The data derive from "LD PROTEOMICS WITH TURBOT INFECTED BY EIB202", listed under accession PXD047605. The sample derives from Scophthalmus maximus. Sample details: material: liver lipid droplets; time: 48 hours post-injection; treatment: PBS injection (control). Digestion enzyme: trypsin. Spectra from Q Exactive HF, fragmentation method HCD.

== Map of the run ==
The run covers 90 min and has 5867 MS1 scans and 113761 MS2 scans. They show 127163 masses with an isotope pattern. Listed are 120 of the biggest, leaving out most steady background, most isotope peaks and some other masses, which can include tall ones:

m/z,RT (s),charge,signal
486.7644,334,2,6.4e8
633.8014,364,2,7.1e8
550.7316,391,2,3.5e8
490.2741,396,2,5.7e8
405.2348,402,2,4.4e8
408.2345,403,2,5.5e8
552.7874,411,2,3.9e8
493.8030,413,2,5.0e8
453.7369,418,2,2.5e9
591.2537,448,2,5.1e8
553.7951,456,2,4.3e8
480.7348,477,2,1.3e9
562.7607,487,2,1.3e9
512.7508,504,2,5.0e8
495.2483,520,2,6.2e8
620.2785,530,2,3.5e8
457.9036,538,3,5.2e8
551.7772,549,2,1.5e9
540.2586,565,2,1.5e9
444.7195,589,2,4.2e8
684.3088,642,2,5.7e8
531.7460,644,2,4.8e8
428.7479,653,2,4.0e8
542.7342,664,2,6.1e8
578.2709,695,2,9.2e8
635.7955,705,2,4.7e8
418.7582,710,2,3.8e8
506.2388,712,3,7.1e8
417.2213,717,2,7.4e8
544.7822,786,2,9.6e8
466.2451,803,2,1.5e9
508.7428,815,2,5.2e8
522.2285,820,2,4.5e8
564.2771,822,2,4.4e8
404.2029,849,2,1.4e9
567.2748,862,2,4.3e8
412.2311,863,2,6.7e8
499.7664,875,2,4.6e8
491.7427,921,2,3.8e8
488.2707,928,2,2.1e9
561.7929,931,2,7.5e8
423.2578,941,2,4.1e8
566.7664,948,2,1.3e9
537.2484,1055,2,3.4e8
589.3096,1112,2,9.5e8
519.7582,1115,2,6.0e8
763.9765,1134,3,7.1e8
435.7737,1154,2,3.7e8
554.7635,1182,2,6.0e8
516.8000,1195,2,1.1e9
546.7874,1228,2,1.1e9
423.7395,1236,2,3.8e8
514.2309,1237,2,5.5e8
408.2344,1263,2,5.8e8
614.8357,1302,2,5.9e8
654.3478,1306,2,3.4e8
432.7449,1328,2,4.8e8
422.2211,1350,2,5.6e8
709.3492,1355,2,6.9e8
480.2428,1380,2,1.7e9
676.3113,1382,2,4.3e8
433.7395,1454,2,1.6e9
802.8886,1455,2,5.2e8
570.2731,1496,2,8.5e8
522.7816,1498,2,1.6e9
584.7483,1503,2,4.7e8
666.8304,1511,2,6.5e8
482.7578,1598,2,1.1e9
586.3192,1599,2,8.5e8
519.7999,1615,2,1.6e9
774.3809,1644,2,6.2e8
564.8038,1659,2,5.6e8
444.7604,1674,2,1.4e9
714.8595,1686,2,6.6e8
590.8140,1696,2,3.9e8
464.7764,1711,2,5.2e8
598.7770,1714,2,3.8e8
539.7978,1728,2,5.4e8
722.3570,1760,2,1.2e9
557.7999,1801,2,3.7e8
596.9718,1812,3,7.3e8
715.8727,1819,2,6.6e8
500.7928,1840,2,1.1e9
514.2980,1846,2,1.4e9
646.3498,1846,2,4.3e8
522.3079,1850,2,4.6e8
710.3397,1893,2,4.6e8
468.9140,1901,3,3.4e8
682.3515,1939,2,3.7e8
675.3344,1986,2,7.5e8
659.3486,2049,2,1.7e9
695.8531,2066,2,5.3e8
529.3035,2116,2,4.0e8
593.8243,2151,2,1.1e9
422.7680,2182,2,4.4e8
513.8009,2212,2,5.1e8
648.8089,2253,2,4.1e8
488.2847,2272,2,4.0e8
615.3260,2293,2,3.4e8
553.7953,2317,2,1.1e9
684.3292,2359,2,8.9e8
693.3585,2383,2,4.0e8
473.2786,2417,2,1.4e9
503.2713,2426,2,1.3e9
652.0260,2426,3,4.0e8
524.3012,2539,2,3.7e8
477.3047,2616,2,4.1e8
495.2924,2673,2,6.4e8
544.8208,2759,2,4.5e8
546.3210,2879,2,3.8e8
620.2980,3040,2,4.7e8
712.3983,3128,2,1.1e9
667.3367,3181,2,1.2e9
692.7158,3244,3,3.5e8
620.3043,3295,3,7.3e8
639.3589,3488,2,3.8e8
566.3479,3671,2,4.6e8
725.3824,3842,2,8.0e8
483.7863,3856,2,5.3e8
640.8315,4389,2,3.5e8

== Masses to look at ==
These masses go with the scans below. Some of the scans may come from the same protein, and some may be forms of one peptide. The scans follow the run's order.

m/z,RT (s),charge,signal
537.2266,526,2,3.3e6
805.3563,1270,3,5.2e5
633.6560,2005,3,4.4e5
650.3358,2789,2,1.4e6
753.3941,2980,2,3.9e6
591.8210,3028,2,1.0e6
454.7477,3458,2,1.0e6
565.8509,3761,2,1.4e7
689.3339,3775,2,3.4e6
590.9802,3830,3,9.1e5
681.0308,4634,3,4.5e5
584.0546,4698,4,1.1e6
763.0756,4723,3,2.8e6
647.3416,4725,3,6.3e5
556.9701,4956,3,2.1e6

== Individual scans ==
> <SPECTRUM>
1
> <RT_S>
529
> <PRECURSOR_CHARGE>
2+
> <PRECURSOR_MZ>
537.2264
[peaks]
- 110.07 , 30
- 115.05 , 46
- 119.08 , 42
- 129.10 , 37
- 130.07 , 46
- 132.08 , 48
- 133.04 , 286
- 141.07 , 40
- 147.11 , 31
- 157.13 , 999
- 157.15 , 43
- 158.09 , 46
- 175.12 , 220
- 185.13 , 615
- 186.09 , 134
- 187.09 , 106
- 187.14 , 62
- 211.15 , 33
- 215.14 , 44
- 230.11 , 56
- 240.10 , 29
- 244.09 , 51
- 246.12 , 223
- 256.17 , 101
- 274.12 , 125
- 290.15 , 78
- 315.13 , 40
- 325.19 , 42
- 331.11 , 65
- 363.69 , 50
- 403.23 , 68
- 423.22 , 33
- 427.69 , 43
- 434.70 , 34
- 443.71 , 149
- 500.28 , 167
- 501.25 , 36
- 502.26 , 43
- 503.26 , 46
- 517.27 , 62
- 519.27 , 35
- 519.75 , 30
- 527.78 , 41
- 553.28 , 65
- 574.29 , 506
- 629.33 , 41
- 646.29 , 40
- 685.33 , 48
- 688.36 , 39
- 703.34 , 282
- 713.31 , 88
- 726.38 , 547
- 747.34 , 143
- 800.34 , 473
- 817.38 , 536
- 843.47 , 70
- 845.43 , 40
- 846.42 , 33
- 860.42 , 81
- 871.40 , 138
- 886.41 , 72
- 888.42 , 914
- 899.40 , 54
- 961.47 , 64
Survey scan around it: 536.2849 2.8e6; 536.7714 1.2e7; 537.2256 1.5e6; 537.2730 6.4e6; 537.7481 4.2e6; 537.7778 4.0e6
Annotation: y1 +R at 175.12, y4 +SYQ at 553.28, y5 +C[+57.0215] at 713.31, y6 +S at 800.34, b2 +SW at 274.12, y1-17 at 158.09, a2 at 246.12, C(cam) immonium at 133.04
Best candidate: SWSC[+57.0215]SYQR
Estimated confidence: 75%
Alternatives: none in contention
Source protein: O-acyltransferase (soat2, A0A8D3AMZ9), if the peptide is right
Probable second peptide in the scan: TSC[+57.0215]PEPLDR, charge 2, m/z 537.75; its peaks: y2 at 290.15, y3 at 403.23, y4 at 500.28, y5 at 629.33, y6 at 726.38, y7 at 886.41

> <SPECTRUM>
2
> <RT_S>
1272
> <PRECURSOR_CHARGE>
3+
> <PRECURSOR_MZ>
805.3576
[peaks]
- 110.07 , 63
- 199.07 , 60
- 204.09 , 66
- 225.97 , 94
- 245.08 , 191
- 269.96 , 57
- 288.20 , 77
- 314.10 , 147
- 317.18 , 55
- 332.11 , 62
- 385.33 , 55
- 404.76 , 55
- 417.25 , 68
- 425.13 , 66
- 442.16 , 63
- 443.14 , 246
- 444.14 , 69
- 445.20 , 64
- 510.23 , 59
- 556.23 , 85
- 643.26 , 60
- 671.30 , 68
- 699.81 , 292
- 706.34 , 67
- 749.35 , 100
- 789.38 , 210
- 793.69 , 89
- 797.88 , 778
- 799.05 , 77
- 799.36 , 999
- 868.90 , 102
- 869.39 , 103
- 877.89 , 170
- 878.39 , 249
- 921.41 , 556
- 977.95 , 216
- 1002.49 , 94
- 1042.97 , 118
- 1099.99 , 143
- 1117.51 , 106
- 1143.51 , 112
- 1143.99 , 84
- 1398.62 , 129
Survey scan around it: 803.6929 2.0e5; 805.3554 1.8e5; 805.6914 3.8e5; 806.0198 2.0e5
Annotation: y2 +LR at 288.20, y3 +E at 417.25, y6 +QED at 789.38, y8 +NV at 1002.49, y9 +D at 1117.51, y11^2 +SH at 671.30, y12 +G at 1398.62, y12^2 at 699.81, y13^2 +V at 749.35, y14^2 +P at 797.88, y15^2 +C[+57.0215] at 877.89, y16^2 +S at 921.41, y17^2 +L at 977.95, y19^2 +DE at 1099.99, y20^2 +S at 1143.51, y15-18^2 at 868.90, y15-17^2 at 869.39, b2-17 at 199.07, b3-17 at 314.10, b4-18 at 442.16, b4-17 at 443.14, b5-17 at 556.23, b6-17 at 643.26, parent-18^3 at 799.36, internal-DE at 245.08, internal-SDE at 332.11, H immonium at 110.07, y15^2+i at 878.39
Best candidate: QSDELSC[+57.0215]PVGSHDNVQEDELR
Estimated confidence: 99%
Alternatives: none in contention
Source protein: O-acyltransferase (soat2, A0A8D3AMZ9)

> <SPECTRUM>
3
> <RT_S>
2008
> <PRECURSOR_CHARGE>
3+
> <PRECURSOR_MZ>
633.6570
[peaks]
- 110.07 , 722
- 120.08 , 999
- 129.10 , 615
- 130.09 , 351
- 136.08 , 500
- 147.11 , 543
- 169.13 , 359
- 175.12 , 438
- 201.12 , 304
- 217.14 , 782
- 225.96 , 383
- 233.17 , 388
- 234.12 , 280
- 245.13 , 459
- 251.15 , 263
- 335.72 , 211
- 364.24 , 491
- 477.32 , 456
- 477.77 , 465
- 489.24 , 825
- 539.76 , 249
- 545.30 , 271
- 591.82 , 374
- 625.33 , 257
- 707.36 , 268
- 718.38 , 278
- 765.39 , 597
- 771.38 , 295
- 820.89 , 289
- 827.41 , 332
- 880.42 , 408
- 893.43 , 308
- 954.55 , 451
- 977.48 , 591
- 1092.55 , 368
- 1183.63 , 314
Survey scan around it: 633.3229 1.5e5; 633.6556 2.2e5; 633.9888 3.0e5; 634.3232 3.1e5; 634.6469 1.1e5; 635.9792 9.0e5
Annotation: y1 +R at 175.12, y5 at 545.30, y7 +GY at 765.39, y8 +D at 880.42, y9 +P at 977.48, y9^2 at 489.24, y16^2 at 893.43, b2 +IH at 251.15, b3 +I at 364.24, b4 +L at 477.32, b15^2 at 827.41, H immonium at 110.07, Y immonium at 136.08
Best candidate: IHILPSM[+15.9949]NPDGYEVAAR
Estimated confidence: 90%
Alternatives: none in contention
Source protein: Peptidase M14 domain-containing protein (F2P81_022348, A0A6A4RY51)

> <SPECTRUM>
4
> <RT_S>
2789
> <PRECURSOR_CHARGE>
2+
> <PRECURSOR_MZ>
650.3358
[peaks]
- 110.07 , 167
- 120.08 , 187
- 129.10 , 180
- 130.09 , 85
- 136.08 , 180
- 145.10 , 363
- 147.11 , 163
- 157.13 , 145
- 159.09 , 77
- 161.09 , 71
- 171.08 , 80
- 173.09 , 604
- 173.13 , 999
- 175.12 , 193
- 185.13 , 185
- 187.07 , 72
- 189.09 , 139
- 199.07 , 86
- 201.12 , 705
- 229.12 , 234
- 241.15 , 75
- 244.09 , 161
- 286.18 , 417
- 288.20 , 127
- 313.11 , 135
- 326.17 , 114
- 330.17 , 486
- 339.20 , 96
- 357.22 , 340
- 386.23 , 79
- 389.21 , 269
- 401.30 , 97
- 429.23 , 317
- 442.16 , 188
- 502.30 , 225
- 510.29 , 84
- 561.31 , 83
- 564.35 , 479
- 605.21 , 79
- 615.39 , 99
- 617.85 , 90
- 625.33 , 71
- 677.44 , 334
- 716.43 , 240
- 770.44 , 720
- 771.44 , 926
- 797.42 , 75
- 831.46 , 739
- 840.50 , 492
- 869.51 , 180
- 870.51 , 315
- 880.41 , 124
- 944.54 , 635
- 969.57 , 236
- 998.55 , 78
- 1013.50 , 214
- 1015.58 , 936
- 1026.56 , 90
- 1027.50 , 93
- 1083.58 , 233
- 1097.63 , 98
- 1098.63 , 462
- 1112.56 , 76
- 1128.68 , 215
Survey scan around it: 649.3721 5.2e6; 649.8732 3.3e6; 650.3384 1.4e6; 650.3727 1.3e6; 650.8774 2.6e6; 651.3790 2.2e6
Annotation: y1 +R at 175.12, y2 +L at 288.20, y4 +YI at 564.35, y5 +I at 677.44, y6 +Y at 840.50, y8 +GE at 1026.56, y9 +G at 1083.58, b2-18 at 199.07, b4-18 at 313.11, b5-18 at 442.16, a2 at 189.09, Y immonium at 136.08
Best candidate: ESGGEYIYILR
Estimated confidence: 99%
Alternatives: none in contention
Source protein: B(0,+)-type amino acid transporter 1 (A0A8D3CFN1)
Probable second peptide in the scan: TAIAIDTIINQK, charge 2, m/z 650.88; its peaks: y1 at 147.11, b2 at 173.09, b3 at 286.18, b4 at 357.22, y3 at 389.21, y4 at 502.30, y6 at 716.43, y7 at 831.46, y8 at 944.54, y9 at 1015.58

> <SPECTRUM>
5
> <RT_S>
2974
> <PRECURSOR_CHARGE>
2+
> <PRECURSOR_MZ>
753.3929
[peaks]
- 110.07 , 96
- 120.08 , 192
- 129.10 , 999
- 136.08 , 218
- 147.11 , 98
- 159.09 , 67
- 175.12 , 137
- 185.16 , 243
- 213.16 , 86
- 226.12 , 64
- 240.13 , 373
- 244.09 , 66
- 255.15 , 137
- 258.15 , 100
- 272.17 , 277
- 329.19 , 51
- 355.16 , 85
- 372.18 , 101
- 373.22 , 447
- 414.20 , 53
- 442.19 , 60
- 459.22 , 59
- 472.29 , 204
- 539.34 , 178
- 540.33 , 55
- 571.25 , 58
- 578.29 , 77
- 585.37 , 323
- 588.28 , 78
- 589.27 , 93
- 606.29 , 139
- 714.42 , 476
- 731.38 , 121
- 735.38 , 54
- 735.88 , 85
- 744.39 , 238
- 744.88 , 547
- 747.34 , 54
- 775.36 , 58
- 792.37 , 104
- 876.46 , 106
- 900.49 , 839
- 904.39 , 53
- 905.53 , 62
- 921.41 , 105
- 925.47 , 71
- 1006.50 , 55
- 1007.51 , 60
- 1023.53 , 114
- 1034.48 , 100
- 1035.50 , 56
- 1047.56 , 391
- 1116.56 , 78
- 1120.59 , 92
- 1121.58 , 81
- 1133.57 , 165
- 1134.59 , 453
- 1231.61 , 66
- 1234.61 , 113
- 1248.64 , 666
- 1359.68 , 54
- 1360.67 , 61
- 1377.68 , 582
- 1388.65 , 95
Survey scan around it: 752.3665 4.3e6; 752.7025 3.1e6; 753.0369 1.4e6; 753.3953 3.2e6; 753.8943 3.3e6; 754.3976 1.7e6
Annotation: y1 +R at 175.12, y2 +P at 272.17, y3 +T at 373.22, y4 +V at 472.29, y5 +L at 585.37, y6 +E at 714.42, y7 +W at 900.49, y8 +F at 1047.56, y9 +S at 1134.59, y10 +N at 1248.64, y11 +E at 1377.68, b2 +KE at 258.15, b3 +N at 372.18, b4 +S at 459.22, b5 +F at 606.29, b6 +W at 792.37, b7 +E at 921.41, b8 +L at 1034.48, b9 +V at 1133.57, b10 +T at 1234.61, y2-17 at 255.15, y10-17 at 1231.61, y11-18 at 1359.68, y11-17 at 1360.67, b2-18 at 240.13, b3-17 at 355.16, b4-17 at 442.19, b5-18 at 588.28, b5-17 at 589.27, b7-17 at 904.39, a5 at 578.29, a8 at 1006.50, parent-18^2 at 744.39, parent-17^2 at 744.88, internal-LV-28 at 185.16, internal-LV at 213.16, internal-EN at 244.09, F immonium at 120.08, W immonium at 159.09, a8+i at 1007.51
Best candidate: KENSFWELVTPR
Estimated confidence: 99%
Alternatives: none in contention
Source protein: O-acyltransferase (soat2, A0A8D3AMZ9)

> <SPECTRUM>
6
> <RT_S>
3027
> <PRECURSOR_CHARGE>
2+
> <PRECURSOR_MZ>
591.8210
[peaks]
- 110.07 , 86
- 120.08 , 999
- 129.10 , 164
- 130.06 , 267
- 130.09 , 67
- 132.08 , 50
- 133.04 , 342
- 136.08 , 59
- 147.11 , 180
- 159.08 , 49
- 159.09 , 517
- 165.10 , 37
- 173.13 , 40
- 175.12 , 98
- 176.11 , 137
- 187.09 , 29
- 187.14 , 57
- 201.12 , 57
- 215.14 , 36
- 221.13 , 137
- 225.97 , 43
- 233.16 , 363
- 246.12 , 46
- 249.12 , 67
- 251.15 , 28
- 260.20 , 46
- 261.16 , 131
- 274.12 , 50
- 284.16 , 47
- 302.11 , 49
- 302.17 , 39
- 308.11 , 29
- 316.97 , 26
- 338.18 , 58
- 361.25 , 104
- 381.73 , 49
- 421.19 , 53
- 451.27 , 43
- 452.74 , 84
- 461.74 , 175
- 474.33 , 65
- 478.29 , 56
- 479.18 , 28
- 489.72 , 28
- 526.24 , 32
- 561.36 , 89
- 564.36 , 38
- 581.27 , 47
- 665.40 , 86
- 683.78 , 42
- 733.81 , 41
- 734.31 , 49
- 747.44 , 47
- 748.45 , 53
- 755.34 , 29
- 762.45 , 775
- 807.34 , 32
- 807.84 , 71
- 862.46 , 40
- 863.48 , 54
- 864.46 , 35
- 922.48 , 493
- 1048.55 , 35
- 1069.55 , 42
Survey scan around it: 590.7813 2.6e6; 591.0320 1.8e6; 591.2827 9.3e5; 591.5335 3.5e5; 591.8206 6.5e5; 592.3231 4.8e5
Annotation: y1 +R at 175.12, y2 +Y at 338.18, y3 +I at 451.27, y4 +L at 564.36, y5 +T at 665.40, y6 +P at 762.45, y6^2 at 381.73, y7 +C[+57.0215] at 922.48, y7^2 at 461.74, y8 +F at 1069.55, b2 +LF at 261.16, b3 +C[+57.0215] at 421.19, y7-18^2 at 452.74, a2 at 233.16, internal-TL-28 at 187.14, internal-TL at 215.14, internal-FC[+57.0215] at 308.11, F immonium at 120.08, C(cam) immonium at 133.04, Y immonium at 136.08
Best candidate: LFC[+57.0215]PTLIYR
Estimated confidence: 99%
Alternatives: none in contention
Source protein: O-acyltransferase (soat2, A0A8D3AMZ9)

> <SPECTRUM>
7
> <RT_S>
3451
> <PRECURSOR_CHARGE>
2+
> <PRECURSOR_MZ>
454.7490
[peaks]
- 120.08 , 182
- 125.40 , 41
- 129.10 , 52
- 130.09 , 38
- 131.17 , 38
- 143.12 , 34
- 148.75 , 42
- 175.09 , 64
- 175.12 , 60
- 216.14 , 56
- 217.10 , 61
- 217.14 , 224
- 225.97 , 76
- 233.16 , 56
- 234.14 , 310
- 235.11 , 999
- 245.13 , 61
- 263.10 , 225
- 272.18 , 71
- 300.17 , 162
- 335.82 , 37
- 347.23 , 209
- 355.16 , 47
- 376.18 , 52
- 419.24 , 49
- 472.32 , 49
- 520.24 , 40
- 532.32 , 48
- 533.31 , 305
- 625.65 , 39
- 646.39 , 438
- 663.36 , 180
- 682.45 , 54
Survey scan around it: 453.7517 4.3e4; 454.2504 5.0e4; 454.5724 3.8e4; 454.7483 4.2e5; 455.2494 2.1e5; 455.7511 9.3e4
Annotation: y2 +SK at 234.14, y3 +L at 347.23, y4 +W at 533.31, y5 +L at 646.39, b2 +DF at 263.10, b3 +L at 376.18, y1-18 at 129.10, y1-17 at 130.09, y2-18 at 216.14, a2 at 235.11, internal-LW-28 at 272.18, internal-LW at 300.17, F immonium at 120.08
Best candidate: DFLWLSK
Estimated confidence: 80%
Alternatives: none in contention
Source protein: O-acyltransferase (soat2, A0A8D3AMZ9), if the peptide is right

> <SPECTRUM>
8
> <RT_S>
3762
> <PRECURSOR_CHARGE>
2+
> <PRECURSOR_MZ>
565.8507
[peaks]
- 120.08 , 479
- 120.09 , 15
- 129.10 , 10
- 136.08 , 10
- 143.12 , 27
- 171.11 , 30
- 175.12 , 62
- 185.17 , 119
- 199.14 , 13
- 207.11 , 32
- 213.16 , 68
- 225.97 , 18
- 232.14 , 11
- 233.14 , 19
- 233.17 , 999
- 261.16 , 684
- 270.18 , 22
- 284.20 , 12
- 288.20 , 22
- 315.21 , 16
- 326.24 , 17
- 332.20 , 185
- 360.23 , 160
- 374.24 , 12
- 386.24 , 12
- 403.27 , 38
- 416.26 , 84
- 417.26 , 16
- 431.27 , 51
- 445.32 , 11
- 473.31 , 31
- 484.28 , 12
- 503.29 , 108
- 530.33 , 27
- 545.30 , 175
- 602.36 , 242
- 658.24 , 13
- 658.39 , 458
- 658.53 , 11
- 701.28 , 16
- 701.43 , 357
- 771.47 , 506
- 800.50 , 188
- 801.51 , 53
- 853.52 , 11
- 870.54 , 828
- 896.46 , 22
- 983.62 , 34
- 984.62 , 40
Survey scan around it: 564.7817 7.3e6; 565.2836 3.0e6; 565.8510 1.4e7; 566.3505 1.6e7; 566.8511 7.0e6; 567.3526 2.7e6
Annotation: y1 +R at 175.12, y2 +I at 288.20, y3 +Q at 416.26, y4 +E at 545.30, y5 +L at 658.39, y6 +I at 771.47, y6^2 at 386.24, y7 +V at 870.54, y8 +I at 983.62, b2 +FI at 261.16, b3 +V at 360.23, b4 +I at 473.31, y7-17 at 853.52, a2 at 233.17, a4 at 445.32, internal-IV-28 at 185.17, internal-IV at 213.16, internal-IVI at 326.24, internal-ILEQ at 484.28, F immonium at 120.08
Best candidate: FIVILEQIR
Estimated confidence: 99%
Alternatives: none in contention
Source protein: O-acyltransferase (soat2, A0A8D3AMZ9)
Probable second peptide in the scan: FLAVVVSALGR, charge 2, m/z 566.35; its peaks: y2 at 232.14, b3 at 332.20, b4 at 431.27, y5 at 503.29, b5 at 530.33, y6 at 602.36, y7 at 701.43, y8 at 800.50, y10 at 984.62

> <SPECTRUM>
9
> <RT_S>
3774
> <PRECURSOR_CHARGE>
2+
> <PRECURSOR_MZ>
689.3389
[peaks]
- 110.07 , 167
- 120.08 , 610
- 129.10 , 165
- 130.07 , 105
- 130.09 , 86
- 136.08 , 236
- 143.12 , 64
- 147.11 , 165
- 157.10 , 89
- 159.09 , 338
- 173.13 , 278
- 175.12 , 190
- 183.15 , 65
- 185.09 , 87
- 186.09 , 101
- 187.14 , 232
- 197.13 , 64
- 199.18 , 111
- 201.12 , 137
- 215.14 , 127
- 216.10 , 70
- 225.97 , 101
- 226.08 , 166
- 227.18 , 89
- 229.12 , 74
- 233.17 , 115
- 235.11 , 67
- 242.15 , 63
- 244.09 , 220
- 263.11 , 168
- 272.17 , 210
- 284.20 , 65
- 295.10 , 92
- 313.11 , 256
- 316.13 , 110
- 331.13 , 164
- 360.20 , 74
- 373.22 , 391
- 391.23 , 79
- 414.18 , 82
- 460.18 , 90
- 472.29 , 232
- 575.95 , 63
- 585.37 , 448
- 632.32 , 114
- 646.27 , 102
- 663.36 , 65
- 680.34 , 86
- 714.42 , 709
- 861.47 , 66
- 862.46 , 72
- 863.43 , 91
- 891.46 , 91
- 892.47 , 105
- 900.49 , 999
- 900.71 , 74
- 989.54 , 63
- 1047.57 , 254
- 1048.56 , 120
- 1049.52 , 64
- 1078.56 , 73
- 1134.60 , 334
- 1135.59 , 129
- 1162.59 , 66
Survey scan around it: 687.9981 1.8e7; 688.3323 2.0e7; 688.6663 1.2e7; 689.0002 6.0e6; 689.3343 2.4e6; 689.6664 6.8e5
Against scan 5, the neutral mass is about 128.11 Da lighter. Recurring here: that scan's y2, y3, y4, y5, y6, y7, y8 and y9.
Annotation: y1 +R at 175.12, y2 +P at 272.17, y3 +T at 373.22, y4 +V at 472.29, y5 +L at 585.37, y6 +E at 714.42, y7 +W at 900.49, y8 +F at 1047.57, y9 +S at 1134.60, b2 +EN at 244.09, b3 +S at 331.13, b2-18 at 226.08, b3-18 at 313.11, b4-18 at 460.18, b5-18 at 646.27, a2 at 216.10, parent-18^2 at 680.34, internal-VT-28 at 173.13, internal-VT at 201.12, internal-SF at 235.11, internal-WE at 316.13, F immonium at 120.08, W immonium at 159.09
Best candidate: ENSFWELVTPR
Estimated confidence: 90%
Alternatives: none in contention
Source protein: O-acyltransferase (soat2, A0A8D3AMZ9)

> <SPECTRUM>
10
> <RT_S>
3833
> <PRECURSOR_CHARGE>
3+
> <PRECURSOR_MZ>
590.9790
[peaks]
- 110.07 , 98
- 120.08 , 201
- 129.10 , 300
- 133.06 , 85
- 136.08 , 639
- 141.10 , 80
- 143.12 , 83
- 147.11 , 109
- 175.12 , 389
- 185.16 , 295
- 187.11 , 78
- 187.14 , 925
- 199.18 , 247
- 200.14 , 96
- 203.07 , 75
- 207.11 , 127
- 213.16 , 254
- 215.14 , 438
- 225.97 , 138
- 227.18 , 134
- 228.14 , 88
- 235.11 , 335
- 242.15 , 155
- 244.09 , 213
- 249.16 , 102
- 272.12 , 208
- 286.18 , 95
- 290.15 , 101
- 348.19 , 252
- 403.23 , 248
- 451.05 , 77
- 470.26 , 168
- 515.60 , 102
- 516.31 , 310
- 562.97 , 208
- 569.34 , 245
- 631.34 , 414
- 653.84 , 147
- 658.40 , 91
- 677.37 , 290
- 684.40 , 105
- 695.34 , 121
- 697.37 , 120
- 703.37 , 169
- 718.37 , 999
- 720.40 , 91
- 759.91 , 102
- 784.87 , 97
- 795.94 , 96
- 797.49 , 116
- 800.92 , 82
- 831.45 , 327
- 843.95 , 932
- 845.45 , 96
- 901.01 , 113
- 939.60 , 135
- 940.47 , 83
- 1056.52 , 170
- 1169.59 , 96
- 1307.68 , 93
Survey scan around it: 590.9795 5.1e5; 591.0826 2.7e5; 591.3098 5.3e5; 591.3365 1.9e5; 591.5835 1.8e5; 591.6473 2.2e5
Annotation: y1 +R at 175.12, y2 +D at 290.15, y3 +L at 403.23, y4 +I at 516.31, y5 +D at 631.34, y6 +S at 718.37, y7 +L at 831.45, b2 +VL at 213.16, b4 +EQ at 470.26, b5 +V at 569.34, b6 +Q at 697.37, b8 +DQ at 940.47, y9-18 at 1056.52, a2 at 185.16
Best candidate: VLEQVQDQLSDILDR
Estimated confidence: 99%
Alternatives: none in contention
Source protein: O-acyltransferase (soat2, A0A8D3AMZ9)

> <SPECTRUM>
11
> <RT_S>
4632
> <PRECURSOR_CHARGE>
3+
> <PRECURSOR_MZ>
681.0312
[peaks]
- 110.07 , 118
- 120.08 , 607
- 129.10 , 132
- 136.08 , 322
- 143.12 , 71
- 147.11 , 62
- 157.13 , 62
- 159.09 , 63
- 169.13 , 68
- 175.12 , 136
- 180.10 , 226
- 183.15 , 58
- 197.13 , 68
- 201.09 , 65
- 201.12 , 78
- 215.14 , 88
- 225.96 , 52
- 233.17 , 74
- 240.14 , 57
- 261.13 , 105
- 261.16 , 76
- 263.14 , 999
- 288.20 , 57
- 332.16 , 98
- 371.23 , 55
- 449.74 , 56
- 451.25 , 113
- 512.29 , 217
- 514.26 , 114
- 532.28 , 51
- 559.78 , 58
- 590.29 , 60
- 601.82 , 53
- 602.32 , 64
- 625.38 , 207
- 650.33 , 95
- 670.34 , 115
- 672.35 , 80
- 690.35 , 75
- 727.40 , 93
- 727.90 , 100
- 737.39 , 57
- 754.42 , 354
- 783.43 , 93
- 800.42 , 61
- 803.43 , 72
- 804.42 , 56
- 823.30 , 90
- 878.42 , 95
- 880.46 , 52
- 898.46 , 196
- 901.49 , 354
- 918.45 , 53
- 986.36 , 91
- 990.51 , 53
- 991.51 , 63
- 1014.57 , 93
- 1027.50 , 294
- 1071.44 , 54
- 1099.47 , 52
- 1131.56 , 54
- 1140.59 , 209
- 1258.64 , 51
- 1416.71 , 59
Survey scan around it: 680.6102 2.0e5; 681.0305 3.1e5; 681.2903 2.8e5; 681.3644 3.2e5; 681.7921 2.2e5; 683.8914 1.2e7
Annotation: y1 +R at 175.12, y2 +I at 288.20, y4 +SH at 512.29, y5 +I at 625.38, y6 +E at 754.42, y7 +F at 901.49, y7^2 at 451.25, y8 +L at 1014.57, y10 +DE at 1258.64, b6 at 670.34, b7 +L at 783.43, b8 +D at 898.46, b8^2 at 449.74, b9 +E at 1027.50, b9^2 at 514.26, b10 +L at 1140.59, b12 +FE at 1416.71, y6-17 at 737.39, b8-18 at 880.46, internal-SL at 201.12, internal-LF-28 at 233.17, internal-LF at 261.16, H immonium at 110.07, F immonium at 120.08
Best candidate: TDRPSLLDELFEISHIR
Estimated confidence: 99%
Alternatives: none in contention
Source protein: O-acyltransferase (soat2, A0A8D3AMZ9)

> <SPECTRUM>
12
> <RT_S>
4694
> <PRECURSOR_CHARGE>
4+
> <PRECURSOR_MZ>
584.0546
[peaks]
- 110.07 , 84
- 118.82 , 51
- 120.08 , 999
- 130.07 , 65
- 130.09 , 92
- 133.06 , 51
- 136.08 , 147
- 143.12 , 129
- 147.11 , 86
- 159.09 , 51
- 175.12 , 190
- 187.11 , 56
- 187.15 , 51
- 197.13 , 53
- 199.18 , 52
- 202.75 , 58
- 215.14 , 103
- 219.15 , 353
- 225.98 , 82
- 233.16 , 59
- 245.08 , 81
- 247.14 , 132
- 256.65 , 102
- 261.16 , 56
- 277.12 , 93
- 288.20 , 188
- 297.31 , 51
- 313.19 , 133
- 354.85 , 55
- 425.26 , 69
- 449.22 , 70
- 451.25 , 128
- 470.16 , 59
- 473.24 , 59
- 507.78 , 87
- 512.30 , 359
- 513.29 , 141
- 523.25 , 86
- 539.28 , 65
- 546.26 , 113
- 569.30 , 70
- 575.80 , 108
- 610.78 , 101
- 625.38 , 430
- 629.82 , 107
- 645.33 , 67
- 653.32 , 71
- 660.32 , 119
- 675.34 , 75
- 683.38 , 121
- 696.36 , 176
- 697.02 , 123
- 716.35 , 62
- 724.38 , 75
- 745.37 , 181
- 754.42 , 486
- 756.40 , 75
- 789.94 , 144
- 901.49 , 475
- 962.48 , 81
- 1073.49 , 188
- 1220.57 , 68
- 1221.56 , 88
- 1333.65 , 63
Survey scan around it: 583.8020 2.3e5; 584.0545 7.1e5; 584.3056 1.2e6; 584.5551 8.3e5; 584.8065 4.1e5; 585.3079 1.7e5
Annotation: y1 +R at 175.12, y2 +I at 288.20, y3 +H at 425.26, y4 +S at 512.30, y4^2 at 256.65, y5 +I at 625.38, y5^2 at 313.19, y6 +E at 754.42, y7 +F at 901.49, y7^2 at 451.25, y8^2 +L at 507.78, y10^2 +DE at 629.82, y17^3 at 696.36, y18^3 +F at 745.37, b2 +VF at 247.14, b8 at 962.48, b11^2 +LDE at 660.32, a2 at 219.15, internal-LF-28 at 233.16, internal-DE at 245.08, internal-LF at 261.16, internal-FE at 277.12, H immonium at 110.07, F immonium at 120.08
Best candidate: VFM[+15.9949]DRPSLLDELFEISHIR
Estimated confidence: 99%
Alternatives: none in contention
Source protein: a variant or close relative of O-acyltransferase (soat2, A0A8D3AMZ9)

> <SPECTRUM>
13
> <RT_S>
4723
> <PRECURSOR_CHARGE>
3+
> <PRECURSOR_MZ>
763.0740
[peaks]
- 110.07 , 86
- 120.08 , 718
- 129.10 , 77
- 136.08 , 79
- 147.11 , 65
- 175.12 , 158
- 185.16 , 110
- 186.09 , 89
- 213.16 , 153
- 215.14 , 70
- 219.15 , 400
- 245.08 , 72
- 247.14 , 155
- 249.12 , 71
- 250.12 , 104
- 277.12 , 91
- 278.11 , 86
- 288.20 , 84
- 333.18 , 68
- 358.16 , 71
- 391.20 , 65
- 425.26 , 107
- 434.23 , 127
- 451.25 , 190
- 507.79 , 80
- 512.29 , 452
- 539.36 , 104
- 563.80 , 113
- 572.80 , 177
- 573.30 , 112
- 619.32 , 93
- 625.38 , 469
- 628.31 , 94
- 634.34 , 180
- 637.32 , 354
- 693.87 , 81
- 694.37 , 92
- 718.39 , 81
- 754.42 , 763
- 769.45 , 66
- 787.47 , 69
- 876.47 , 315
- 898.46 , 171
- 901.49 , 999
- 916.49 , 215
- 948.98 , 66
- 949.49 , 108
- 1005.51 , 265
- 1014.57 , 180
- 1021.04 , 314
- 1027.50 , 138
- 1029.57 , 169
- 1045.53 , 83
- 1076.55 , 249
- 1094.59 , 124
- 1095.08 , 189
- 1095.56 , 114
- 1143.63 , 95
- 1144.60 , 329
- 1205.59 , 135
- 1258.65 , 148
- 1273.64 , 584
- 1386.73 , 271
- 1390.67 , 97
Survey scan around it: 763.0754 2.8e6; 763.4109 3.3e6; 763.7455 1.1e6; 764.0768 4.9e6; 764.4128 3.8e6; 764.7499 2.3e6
Against scan 11, this peptide measures about 246.13 Da heavier. The peaks in common include that scan's y2, y4, y5, y6, y7, y7^2, y8 and y10. Moved by the same mass, divided by the ion's charge: scan 11's b6 to 916.49 (b8 here), b7 to 1029.57 (b9 here), b8 to 1144.60 (b10 here), b8^2 to 572.80 (b10^2 here), b9 to 1273.64 (b11 here).
Annotation: y1 +R at 175.12, y2 +I at 288.20, y3 +H at 425.26, y4 +S at 512.29, y5 +I at 625.38, y6 +E at 754.42, y7 +F at 901.49, y7^2 at 451.25, y8 +L at 1014.57, y8^2 at 507.79, y10 +DE at 1258.65, y17^2 at 1021.04, b2 +VF at 247.14, b5 +TDR at 619.32, b8 +PSL at 916.49, b9 +L at 1029.57, b10 +D at 1144.60, b10^2 at 572.80, b11 +E at 1273.64, b11^2 at 637.32, b12 +L at 1386.73, b12^2 at 693.87, b10-18^2 at 563.80, b11-18^2 at 628.31, a2 at 219.15, internal-DE at 245.08, internal-FT at 249.12, internal-FE at 277.12, internal-LDE at 358.16, H immonium at 110.07, F immonium at 120.08, b12^2+i at 694.37
Best candidate: VFTDRPSLLDELFEISHIR
Estimated confidence: 99%
Alternatives: none in contention
Source protein: O-acyltransferase (soat2, A0A8D3AMZ9)

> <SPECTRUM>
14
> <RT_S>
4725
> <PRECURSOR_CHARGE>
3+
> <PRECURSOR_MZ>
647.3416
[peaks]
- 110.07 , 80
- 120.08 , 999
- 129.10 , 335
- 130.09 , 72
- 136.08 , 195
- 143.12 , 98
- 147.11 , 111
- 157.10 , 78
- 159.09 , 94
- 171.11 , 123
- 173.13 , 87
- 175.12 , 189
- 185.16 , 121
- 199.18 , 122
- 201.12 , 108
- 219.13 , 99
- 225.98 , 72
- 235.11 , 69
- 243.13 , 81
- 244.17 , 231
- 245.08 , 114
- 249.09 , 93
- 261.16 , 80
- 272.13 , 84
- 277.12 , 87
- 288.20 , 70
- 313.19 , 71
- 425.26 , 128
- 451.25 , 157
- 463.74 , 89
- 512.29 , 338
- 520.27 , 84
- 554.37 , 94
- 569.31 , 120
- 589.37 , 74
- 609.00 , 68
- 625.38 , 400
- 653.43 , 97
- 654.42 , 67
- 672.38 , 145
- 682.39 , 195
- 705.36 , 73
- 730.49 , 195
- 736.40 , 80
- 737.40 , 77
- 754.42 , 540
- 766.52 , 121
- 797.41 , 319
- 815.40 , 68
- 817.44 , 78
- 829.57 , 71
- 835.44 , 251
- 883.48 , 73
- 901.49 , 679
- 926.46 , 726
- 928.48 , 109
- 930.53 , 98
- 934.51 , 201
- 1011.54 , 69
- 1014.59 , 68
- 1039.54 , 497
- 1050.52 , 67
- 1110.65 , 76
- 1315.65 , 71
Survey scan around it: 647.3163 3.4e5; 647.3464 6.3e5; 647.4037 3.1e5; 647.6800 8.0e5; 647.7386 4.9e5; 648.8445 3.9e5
Relative to scan 11, the neutral mass is about 101.07 Da lighter. The peaks in common include scan 11's y1, y2, y4, y5, y6, y7, y7^2 and y8. Moved by the same mass, divided by the ion's charge: scan 11's b9^2 to 463.74 (b8^2 here), b10 to 1039.54 (b9 here), b12 to 1315.65 (b11 here).
Annotation: y1 +R at 175.12, y2 +I at 288.20, y3 +H at 425.26, y4 +S at 512.29, y5 +I at 625.38, y5^2 at 313.19, y6 +E at 754.42, y7 +F at 901.49, y7^2 at 451.25, y8 +L at 1014.59, b5 at 569.31, b6 +L at 682.39, b7 +D at 797.41, b8 +E at 926.46, b8^2 at 463.74, b9 +L at 1039.54, b9^2 at 520.27, b11 +FE at 1315.65, b15^2 at 883.48, y6-18 at 736.40, y6-17 at 737.40, internal-SL-28 at 173.13, internal-SL at 201.12, internal-EL at 243.13, internal-DE at 245.08, internal-LF at 261.16, internal-FE at 277.12, H immonium at 110.07, F immonium at 120.08
Best candidate: DRPSLLDELFEISHIR
Estimated confidence: 90%
Alternatives: none in contention
Source protein: O-acyltransferase (soat2, A0A8D3AMZ9)

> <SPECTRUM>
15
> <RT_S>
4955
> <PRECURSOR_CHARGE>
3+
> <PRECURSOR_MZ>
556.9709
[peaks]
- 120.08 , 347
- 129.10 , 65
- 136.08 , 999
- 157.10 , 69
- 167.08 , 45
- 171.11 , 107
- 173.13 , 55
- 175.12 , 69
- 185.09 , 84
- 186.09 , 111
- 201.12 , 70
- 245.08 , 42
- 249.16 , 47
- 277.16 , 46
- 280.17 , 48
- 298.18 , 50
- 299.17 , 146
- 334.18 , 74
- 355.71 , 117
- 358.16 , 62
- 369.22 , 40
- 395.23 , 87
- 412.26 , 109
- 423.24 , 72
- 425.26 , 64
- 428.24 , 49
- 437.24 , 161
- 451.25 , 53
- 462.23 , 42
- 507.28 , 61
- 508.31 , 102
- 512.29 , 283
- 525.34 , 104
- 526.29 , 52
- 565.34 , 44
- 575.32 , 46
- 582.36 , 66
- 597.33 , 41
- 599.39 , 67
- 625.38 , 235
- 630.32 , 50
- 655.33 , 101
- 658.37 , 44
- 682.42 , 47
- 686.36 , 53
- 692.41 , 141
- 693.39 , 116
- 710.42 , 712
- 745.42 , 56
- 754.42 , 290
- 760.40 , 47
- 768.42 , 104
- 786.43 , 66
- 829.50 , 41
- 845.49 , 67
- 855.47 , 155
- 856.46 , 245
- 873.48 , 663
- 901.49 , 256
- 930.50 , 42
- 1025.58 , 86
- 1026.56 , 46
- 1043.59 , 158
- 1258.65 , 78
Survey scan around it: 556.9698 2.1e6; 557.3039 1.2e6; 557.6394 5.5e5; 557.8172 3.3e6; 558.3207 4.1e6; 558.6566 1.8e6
Compared with scan 14, the neutral mass is about 271.11 Da lighter. Recurring here: scan 14's y1, y3, y4, y5, y6, y7 and y7^2. Shifted by that mass: scan 14's b9 to 768.42 (b7 here).
Annotation: y1 +R at 175.12, y3 +HI at 425.26, y4 +S at 512.29, y5 +I at 625.38, y6 +E at 754.42, y7 +F at 901.49, y7^2 at 451.25, y10 +DEL at 1258.65, y11^2 +L at 686.36, y13^2 +SL at 786.43, b2 +PS at 185.09, b3 +L at 298.18, b5 +LD at 526.29, b6 +E at 655.33, b7 +L at 768.42, b2-18 at 167.08, b3-18 at 280.17, a2 at 157.10, internal-LDE at 358.16, F immonium at 120.08
Best candidate: PSLLDELFEISHIR
Estimated confidence: 99%
Alternatives: none in contention
Source protein: O-acyltransferase (soat2, A0A8D3AMZ9)

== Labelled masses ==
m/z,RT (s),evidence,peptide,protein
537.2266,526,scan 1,SWSC[+57.0215]SYQR (uncertain),"soat2, if the peptide is right"
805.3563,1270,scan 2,QSDELSC[+57.0215]PVGSHDNVQEDELR,soat2
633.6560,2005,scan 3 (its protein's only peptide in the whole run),IHILPSM[+15.9949]NPDGYEVAAR,Peptidase M14 domain-containing protein (A0A6A4RY51) (rests on one peptide)
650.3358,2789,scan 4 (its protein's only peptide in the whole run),ESGGEYIYILR,"B(0,+)-type amino acid transporter 1 (A0A8D3CFN1) (rests on one peptide)"
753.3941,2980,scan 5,KENSFWELVTPR,soat2
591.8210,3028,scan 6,LFC[+57.0215]PTLIYR,soat2
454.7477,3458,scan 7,DFLWLSK (uncertain),"soat2, if the peptide is right"
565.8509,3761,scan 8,FIVILEQIR,soat2
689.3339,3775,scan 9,ENSFWELVTPR,soat2
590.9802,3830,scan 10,VLEQVQDQLSDILDR,soat2
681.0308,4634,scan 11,TDRPSLLDELFEISHIR,soat2
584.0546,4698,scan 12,VFM[+15.9949]DRPSLLDELFEISHIR,a variant or close relative of soat2
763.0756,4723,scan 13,VFTDRPSLLDELFEISHIR,soat2
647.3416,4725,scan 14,DRPSLLDELFEISHIR,soat2
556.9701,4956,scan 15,PSLLDELFEISHIR,soat2

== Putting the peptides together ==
- Scans 2, 5, 6, 8, 9, 10, 11, 12, 13, 14 and 15: 11 peptides of O-acyltransferase (soat2, A0A8D3AMZ9) or of its close relatives. Scans 1 and 7 may belong here too.